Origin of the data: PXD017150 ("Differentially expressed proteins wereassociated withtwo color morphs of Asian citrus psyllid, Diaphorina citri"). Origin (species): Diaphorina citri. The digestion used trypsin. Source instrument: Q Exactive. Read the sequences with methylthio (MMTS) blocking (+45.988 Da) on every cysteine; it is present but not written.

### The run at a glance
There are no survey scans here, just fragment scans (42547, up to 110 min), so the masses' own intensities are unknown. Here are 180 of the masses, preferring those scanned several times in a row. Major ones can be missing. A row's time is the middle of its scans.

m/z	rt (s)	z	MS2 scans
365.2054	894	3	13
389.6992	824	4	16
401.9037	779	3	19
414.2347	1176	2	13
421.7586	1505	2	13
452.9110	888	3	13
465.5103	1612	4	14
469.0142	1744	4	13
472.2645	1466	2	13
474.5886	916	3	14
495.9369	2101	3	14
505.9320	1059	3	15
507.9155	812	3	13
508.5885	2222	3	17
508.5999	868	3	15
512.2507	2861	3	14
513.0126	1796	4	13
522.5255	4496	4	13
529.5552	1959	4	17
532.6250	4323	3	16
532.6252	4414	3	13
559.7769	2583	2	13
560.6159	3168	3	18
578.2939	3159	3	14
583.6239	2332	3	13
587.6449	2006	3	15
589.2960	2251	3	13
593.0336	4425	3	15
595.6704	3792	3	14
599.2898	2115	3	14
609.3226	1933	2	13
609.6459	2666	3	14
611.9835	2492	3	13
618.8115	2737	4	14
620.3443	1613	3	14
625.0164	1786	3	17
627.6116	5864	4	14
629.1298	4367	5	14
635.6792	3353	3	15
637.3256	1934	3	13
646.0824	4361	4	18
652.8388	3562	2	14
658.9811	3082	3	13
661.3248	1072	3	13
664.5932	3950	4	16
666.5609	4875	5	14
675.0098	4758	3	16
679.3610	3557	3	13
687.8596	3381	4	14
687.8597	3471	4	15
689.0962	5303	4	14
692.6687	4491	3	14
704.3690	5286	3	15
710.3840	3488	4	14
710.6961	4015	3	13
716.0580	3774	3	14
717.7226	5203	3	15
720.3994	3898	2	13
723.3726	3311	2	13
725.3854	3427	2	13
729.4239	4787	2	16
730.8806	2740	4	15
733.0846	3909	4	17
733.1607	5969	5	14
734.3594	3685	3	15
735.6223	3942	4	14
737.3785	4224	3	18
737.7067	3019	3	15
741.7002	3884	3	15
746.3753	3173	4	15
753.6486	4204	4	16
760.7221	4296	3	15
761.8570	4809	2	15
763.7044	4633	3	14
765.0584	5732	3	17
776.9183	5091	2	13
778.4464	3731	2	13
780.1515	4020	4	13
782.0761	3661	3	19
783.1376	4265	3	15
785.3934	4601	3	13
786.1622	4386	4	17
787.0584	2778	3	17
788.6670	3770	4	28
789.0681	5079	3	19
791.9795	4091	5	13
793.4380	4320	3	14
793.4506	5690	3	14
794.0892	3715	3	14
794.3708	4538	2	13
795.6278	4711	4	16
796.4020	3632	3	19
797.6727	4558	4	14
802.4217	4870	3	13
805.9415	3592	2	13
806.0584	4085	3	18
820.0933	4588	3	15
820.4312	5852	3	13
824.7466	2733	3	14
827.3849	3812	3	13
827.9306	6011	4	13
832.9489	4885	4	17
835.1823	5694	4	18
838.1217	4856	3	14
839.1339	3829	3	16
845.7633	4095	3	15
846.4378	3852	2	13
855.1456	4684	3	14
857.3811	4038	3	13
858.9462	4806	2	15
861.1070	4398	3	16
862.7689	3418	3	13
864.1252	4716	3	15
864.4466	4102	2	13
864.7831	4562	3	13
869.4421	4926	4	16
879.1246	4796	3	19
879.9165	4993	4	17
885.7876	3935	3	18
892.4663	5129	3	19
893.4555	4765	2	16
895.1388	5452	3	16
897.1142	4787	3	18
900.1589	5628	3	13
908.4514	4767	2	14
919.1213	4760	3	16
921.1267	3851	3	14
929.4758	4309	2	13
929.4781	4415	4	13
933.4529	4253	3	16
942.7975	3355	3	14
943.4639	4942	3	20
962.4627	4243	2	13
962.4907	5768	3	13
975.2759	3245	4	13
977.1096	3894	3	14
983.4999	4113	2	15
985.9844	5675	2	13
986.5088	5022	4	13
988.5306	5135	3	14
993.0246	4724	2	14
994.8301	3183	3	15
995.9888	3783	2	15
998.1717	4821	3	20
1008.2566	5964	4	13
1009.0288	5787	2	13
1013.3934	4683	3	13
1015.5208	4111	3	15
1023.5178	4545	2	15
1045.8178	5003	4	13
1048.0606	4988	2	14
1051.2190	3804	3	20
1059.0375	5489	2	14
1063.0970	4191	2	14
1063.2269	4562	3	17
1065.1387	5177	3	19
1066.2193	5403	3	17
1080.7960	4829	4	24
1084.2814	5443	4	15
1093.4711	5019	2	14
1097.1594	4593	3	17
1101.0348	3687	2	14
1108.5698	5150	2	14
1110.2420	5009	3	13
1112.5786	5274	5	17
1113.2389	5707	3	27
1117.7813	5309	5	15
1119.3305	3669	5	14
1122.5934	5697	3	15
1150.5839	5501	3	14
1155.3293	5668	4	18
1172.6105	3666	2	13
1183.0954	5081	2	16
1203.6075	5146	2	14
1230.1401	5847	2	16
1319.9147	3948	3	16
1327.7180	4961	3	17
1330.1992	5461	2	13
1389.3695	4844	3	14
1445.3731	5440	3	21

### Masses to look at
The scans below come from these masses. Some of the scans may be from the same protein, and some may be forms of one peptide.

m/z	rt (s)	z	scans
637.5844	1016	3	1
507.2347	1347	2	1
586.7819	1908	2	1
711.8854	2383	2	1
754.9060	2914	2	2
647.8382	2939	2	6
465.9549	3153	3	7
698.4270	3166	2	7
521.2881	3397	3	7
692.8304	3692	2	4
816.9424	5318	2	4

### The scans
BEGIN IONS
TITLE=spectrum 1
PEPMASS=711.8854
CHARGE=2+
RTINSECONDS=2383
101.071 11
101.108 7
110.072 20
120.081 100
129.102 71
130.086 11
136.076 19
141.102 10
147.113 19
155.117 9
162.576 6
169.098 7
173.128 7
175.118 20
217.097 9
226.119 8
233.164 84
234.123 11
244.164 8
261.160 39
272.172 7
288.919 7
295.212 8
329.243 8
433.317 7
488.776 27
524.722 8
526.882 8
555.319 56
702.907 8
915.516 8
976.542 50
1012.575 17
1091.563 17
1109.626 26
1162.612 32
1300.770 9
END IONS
What it could be:
* FLADPNLEFTKK (highly likely, 90%)
Interpreted peaks: 147.113 = y1; 976.542 = y8; 488.776 = y8(2+); 1091.563 = y9; 1162.612 = y10; 261.160 = b2; 129.102 = y1-H2O; 130.086 = y1-NH3; 233.164 = a2; 101.108 = immonium K; 120.081 = immonium F

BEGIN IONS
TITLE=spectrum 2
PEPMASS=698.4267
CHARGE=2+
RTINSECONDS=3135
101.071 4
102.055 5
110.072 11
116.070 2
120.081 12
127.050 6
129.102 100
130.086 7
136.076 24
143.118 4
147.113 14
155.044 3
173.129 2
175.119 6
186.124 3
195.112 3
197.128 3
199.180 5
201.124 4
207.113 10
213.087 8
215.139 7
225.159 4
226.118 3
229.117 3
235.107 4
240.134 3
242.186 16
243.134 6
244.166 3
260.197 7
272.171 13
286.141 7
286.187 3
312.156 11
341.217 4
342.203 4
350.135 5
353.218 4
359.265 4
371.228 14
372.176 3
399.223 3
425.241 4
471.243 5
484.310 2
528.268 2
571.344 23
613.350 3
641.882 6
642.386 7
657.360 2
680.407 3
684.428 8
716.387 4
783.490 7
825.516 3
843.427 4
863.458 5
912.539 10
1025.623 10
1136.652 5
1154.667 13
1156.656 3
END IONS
What it could be:
* LKELEVIPDVIK (almost certain, 99%)
Interpreted peaks: 147.113 = y1; 260.197 = y2; 359.265 = y3; 571.344 = y5; 684.428 = y6; 783.490 = y7; 912.539 = y8; 1025.623 = y9; 1154.667 = y10; 641.882 = y11(2+); 242.186 = b2; 371.228 = b3; 484.310 = b4; 613.350 = b5; 1136.652 = b10; 129.102 = y1-H2O; 130.086 = y1-NH3; 225.159 = b2-NH3; 353.218 = b3-H2O; 312.156 = int. PDV; 342.203 = int. LEV; 372.176 = int. ELE; 425.241 = int. VIPD; 471.243 = int. ELEV; 102.055 = immonium E; 642.386 = y11(2+)+i

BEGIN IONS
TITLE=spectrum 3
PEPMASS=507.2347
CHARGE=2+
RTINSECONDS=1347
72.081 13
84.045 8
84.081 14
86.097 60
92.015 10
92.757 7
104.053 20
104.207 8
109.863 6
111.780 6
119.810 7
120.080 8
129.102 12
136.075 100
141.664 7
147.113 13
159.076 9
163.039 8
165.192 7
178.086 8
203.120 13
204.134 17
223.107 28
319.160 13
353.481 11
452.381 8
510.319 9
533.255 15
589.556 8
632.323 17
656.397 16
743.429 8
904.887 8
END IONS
What it could be:
* YSMVVDDGK (almost certain, 99%)
Interpreted peaks: 147.113 = y1; 204.134 = y2; 319.160 = y3; 533.255 = y5; 632.323 = y6; 129.102 = y1-H2O; 223.107 = a2; 72.081 = immonium V; 84.081 = immonium K-NH3; 104.053 = immonium M; 136.075 = immonium Y

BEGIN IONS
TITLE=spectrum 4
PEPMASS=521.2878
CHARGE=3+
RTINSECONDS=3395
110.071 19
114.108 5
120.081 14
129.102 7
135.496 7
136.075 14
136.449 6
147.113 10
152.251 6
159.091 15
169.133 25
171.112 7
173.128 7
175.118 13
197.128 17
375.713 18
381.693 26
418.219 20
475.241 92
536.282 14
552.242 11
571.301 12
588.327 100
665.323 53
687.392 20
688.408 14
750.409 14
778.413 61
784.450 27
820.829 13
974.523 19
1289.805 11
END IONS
What it could be:
* LGVEHEIPVLGGWR (almost certain, 99%)
Interpreted peaks: 175.118 = y1; 418.219 = y3; 475.241 = y4; 588.327 = y5; 687.392 = y6; 784.450 = y7; 171.112 = b2; 536.282 = b5; 665.323 = b6; 778.413 = b7; 974.523 = b9; 571.301 = y5-NH3; 750.409 = a7; 169.133 = int. PV-CO; 197.128 = int. PV; 110.071 = immonium H; 159.091 = immonium W

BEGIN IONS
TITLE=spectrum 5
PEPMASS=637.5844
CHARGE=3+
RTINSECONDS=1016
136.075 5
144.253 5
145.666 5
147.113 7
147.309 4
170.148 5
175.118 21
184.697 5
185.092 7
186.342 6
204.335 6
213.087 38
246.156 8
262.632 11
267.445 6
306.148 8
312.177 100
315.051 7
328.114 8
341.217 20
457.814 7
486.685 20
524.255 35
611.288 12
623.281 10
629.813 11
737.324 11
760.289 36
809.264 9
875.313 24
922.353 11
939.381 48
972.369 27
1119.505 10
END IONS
What it could be:
* LGEHDANSDPDCSPDHR (almost certain, 99%)
Interpreted peaks: 175.118 = y1; 312.177 = y2; 524.255 = y4; 262.632 = y4(2+); 611.288 = y5; 306.148 = y5(2+); 760.289 = y6; 875.313 = y7; 972.369 = y8; 486.685 = y8(2+); 623.281 = b6; 737.324 = b7; 939.381 = b9; 922.353 = b9-NH3; 185.092 = int. SP; 213.087 = int. DP; 328.114 = int. DPD

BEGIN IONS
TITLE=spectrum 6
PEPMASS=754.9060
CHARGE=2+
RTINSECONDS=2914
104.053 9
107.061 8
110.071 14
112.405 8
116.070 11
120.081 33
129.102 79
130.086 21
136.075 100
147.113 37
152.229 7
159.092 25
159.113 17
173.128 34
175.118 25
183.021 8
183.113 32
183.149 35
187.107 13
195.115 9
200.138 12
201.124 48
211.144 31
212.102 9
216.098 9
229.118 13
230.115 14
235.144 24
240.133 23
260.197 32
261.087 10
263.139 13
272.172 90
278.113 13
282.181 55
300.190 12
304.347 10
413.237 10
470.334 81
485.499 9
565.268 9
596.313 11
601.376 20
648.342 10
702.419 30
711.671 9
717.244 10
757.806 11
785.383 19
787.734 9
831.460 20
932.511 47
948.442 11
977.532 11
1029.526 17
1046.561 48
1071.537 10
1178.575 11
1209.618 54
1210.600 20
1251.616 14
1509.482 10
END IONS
What it could be:
* ISVYNTETMPIIK (almost certain, 99%)
Interpreted peaks: 147.113 = y1; 260.197 = y2; 470.334 = y4; 601.376 = y5; 702.419 = y6; 831.460 = y7; 932.511 = y8; 1046.561 = y9; 1209.618 = y10; 201.124 = b2; 300.190 = b3; 129.102 = y1-H2O; 130.086 = y1-NH3; 1029.526 = y9-NH3; 596.313 = y10-H2O(2+); 183.113 = b2-H2O; 282.181 = b3-H2O; 173.128 = a2; 159.113 = int. SV-CO; 183.149 = int. PI-CO; 187.107 = int. SV; 211.144 = int. PI; 216.098 = int. NT; 235.144 = int. VY-CO; 263.139 = int. VY; 278.113 = int. YN; 104.053 = immonium M; 136.075 = immonium Y

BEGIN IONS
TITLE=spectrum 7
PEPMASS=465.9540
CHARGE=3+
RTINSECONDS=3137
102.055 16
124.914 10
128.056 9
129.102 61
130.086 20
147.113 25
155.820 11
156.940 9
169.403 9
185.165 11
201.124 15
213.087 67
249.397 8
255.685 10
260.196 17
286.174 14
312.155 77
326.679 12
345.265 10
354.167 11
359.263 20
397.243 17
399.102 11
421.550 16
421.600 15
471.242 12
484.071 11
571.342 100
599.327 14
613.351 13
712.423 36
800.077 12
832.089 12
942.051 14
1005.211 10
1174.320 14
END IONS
Same neutral mass as scan 2, at another charge and at about the same time. Shared peaks include that scan's b5, y1, y2, y3 and y5.
What it could be:
* LKELEVIPDVIK (almost certain, 99%)
Interpreted peaks: 147.113 = y1; 260.196 = y2; 359.263 = y3; 571.342 = y5; 286.174 = y5(2+); 613.351 = b5; 712.423 = b6; 129.102 = y1-H2O; 130.086 = y1-NH3; 312.155 = int. PDV; 471.242 = int. ELEV; 102.055 = immonium E

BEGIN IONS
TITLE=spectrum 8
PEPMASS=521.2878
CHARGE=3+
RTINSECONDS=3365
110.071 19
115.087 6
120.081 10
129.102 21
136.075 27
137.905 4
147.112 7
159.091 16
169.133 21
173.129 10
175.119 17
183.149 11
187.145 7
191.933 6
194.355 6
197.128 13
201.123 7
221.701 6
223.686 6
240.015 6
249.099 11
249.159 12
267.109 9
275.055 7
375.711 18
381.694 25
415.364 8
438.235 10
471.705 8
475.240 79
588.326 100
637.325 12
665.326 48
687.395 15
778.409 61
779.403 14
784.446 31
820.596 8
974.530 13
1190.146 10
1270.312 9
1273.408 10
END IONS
Same precursor as scan 4 and at about the same time. Shared peaks include scan 4's b6, b7, b9, y1, y4, y5, y6 and y7.
What it could be:
* LGVEHEIPVLGGWR (highly likely, 90%)
Interpreted peaks: 175.119 = y1; 475.240 = y4; 588.326 = y5; 687.395 = y6; 784.446 = y7; 665.326 = b6; 778.409 = b7; 438.235 = b8(2+); 974.530 = b9; 169.133 = int. PV-CO; 197.128 = int. PV; 249.099 = int. EH-H2O; 267.109 = int. EH; 110.071 = immonium H; 159.091 = immonium W

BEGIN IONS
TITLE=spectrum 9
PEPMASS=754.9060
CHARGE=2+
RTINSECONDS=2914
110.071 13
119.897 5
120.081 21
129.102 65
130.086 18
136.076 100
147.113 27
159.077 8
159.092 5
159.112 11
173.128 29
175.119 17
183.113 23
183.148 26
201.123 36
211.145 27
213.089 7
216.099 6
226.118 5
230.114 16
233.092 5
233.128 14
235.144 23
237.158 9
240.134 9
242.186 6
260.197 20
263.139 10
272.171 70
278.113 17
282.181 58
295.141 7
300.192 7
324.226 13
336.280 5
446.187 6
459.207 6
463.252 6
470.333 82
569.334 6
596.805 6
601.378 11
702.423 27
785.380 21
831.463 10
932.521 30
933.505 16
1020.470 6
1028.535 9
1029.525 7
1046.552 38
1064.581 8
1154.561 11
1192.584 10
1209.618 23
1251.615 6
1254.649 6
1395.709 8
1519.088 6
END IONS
The same precursor as scan 6 and at about the same time. Recurring here: scan 6's y2, y4, y5, y6, y7, y8, y9 and y10.
What it could be:
* ISVYNTETMPIIK (almost certain, 99%)
Interpreted peaks: 147.113 = y1; 260.197 = y2; 470.333 = y4; 601.378 = y5; 702.423 = y6; 831.463 = y7; 932.521 = y8; 1046.552 = y9; 1209.618 = y10; 1395.709 = y12; 201.123 = b2; 300.192 = b3; 463.252 = b4; 129.102 = y1-H2O; 130.086 = y1-NH3; 242.186 = y2-H2O; 1028.535 = y9-H2O; 1029.525 = y9-NH3; 1192.584 = y10-NH3; 596.805 = y10-NH3(2+); 183.113 = b2-H2O; 282.181 = b3-H2O; 173.128 = a2; 183.148 = int. PI-CO; 211.145 = int. PI; 216.099 = int. NT; 235.144 = int. VY-CO; 263.139 = int. VY; 278.113 = int. YN; 324.226 = int. PII; 446.187 = int. NTET; 136.076 = immonium Y

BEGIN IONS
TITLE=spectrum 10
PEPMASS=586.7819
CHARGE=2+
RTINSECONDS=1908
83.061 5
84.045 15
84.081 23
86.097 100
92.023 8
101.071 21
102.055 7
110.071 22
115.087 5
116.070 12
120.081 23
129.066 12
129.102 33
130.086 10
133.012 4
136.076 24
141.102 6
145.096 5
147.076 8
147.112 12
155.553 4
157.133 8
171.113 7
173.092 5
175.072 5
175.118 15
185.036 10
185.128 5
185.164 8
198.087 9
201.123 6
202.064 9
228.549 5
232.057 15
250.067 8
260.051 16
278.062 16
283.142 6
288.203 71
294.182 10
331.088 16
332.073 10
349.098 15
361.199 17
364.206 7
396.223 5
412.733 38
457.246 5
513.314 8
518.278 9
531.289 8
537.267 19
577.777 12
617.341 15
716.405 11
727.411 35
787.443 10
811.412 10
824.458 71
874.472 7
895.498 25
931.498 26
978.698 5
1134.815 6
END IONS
What it could be:
* QCAPPVQDIR (almost certain, 99%)
Interpreted peaks: 175.118 = y1; 288.203 = y2; 531.289 = y4; 727.411 = y6; 364.206 = y6(2+); 824.458 = y7; 412.733 = y7(2+); 895.498 = y8; 278.062 = b2; 349.098 = b3; 260.051 = b2-H2O; 331.088 = b3-H2O; 332.073 = b3-NH3; 101.071 = a1; 250.067 = a2; 577.777 = parent-H2O(2+); 294.182 = int. PPV; 537.267 = int. PPVQD; 84.045 = immonium Q-NH3; 86.097 = immonium L/I

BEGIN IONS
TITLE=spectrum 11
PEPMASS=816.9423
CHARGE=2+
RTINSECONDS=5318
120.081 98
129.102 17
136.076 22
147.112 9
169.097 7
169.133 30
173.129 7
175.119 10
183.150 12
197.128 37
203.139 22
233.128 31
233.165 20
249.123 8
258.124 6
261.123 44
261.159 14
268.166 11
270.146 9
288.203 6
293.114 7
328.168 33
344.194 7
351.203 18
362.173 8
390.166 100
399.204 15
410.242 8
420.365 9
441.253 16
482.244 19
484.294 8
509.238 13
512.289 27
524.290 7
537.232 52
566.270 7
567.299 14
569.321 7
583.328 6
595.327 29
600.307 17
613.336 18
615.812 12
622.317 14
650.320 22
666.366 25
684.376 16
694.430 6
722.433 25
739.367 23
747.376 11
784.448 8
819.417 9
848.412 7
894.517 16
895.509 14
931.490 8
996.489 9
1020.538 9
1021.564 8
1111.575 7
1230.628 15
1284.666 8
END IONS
What it could be:
* TAPVMLAPIPYEFIA (highly likely, 90%)
Interpreted peaks: 203.139 = y2; 739.367 = y6; 1020.538 = y9; 270.146 = b3; 613.336 = b6; 684.376 = b7; 894.517 = b9; 931.490 = y8-H2O; 351.203 = b4-H2O; 482.244 = b5-H2O; 595.327 = b6-H2O; 666.366 = b7-H2O; 268.166 = int. APV; 328.168 = int. PVM; 390.166 = int. PYE; 399.204 = int. APVM; 441.253 = int. PVML; 512.289 = int. PVMLA; 537.232 = int. PYEF; 600.307 = int. PIPYE; 650.320 = int. PYEFI; 747.376 = int. PIPYEF; 120.081 = immonium F; 136.076 = immonium Y

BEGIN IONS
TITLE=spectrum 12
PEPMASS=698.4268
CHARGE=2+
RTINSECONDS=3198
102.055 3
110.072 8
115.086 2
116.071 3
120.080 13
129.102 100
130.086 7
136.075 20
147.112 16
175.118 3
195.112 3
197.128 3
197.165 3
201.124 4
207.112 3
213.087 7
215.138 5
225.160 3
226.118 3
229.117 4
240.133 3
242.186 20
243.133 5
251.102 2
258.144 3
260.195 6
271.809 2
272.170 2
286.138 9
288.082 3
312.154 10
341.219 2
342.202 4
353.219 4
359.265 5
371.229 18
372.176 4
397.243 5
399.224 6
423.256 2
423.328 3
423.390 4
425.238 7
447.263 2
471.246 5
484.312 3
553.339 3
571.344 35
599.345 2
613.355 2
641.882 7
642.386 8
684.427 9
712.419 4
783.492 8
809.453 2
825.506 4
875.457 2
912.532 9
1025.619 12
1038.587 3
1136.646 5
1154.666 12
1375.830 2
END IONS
The same precursor as scan 2. Shared peaks include that scan's y3, y5, y6, y7, y8, y9, y10 and y11(2+).
What it could be:
* LKELEVIPDVIK (almost certain, 99%)
Interpreted peaks: 147.112 = y1; 260.195 = y2; 359.265 = y3; 571.344 = y5; 684.427 = y6; 783.492 = y7; 912.532 = y8; 1025.619 = y9; 1154.666 = y10; 641.882 = y11(2+); 242.186 = b2; 371.229 = b3; 484.312 = b4; 613.355 = b5; 712.419 = b6; 825.506 = b7; 1136.646 = b10; 129.102 = y1-H2O; 130.086 = y1-NH3; 553.339 = y5-H2O; 225.160 = b2-NH3; 353.219 = b3-H2O; 312.154 = int. PDV; 342.202 = int. LEV; 372.176 = int. ELE; 425.238 = int. VIPD; 471.246 = int. ELEV; 102.055 = immonium E; 642.386 = y11(2+)+i

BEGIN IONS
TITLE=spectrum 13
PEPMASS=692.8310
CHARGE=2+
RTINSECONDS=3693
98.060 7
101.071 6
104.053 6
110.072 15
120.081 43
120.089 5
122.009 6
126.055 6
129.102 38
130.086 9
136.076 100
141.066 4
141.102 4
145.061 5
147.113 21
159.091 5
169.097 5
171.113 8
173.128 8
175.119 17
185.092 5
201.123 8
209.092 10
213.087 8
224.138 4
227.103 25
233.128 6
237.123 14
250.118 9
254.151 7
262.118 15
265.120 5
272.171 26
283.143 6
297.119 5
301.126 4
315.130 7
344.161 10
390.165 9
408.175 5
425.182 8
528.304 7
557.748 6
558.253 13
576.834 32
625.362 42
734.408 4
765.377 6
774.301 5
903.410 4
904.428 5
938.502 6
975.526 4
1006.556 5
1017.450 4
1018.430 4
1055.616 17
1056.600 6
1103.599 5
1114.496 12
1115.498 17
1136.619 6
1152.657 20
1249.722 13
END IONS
What it could be: no reliable match

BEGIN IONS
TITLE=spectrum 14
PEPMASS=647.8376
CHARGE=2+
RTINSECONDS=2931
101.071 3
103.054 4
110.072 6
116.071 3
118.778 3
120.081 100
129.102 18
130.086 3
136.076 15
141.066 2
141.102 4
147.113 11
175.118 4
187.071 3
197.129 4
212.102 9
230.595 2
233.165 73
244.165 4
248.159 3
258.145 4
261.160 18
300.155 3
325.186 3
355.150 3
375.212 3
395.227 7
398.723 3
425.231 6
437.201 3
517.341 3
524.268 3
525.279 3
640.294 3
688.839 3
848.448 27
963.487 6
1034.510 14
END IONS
Compared with scan 1, this peptide measures about 128.10 Da lighter. The peaks in common include that scan's b2 and y1. Moved by the same mass: that scan's y8 to 848.448 (y7 here), y9 to 963.487 (y8 here), y10 to 1034.510 (y9 here).
What it could be:
* FLADPNLEFTK (almost certain, 99%)
Interpreted peaks: 147.113 = y1; 248.159 = y2; 395.227 = y3; 524.268 = y4; 848.448 = y7; 963.487 = y8; 1034.510 = y9; 261.160 = b2; 129.102 = y1-H2O; 130.086 = y1-NH3; 233.165 = a2; 187.071 = int. AD; 212.102 = int. PN; 300.155 = int. LAD; 325.186 = int. PNL; 120.081 = immonium F

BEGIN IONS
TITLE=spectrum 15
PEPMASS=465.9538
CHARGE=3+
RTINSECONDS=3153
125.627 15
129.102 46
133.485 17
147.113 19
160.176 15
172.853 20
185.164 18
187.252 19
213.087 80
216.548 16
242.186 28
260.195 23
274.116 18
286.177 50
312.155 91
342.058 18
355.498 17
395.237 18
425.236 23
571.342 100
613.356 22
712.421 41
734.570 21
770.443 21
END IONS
The same neutral mass as scan 12, in a different charge state. The peaks in common include that scan's b2, b5, b6, y1, y2 and y5.
What it could be:
* LKELEVIPDVIK (almost certain, 99%)
Interpreted peaks: 147.113 = y1; 260.195 = y2; 571.342 = y5; 286.177 = y5(2+); 242.186 = b2; 613.356 = b5; 712.421 = b6; 129.102 = y1-H2O; 312.155 = int. PDV; 425.236 = int. VIPD

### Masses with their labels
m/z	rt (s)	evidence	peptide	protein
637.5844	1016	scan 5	LGEHDANSDPDCSPDHR	Spaetzle-processing enzyme-like (A0A3Q0J5V0)
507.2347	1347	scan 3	YSMVVDDGK	Peroxiredoxin-5 (A0A1S3CZ07)
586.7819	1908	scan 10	QCAPPVQDIR	Spaetzle-processing enzyme-like (A0A3Q0J5V0)
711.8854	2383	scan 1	FLADPNLEFTKK	Peroxiredoxin-5 (A0A1S3CZ07)
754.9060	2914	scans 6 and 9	ISVYNTETMPIIK	UMP-CMP kinase (A0A1S3DTH3)
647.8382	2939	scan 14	FLADPNLEFTK	Peroxiredoxin-5 (A0A1S3CZ07)
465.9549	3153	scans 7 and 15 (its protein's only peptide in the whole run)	LKELEVIPDVIK	Uncharacterized protein LOC103511519 (A0A1S3D4U3) (rests on one peptide)
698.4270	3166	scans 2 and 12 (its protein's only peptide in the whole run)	LKELEVIPDVIK	Uncharacterized protein LOC103511519 (A0A1S3D4U3) (rests on one peptide)
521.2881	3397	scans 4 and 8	LGVEHEIPVLGGWR	Peroxiredoxin-5 (A0A1S3CZ07)
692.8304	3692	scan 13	unknown	-
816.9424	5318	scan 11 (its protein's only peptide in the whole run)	TAPVMLAPIPYEFIA	Large ribosomal subunit protein eL21 (A0A1S3CVI1) (rests on one peptide)

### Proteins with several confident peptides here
- Scans 1, 3, 4, 8 and 14: 4 peptides of Peroxiredoxin-5 (LOC103507956, A0A1S3CZ07). These scans cover residues 114-139 and 143-151 of its 174 residues.
- Scans 5 and 10: 2 peptides of Spaetzle-processing enzyme-like (LOC103515260, A0A3Q0J5V0). These scans cover residues 126-152 of its 190 residues.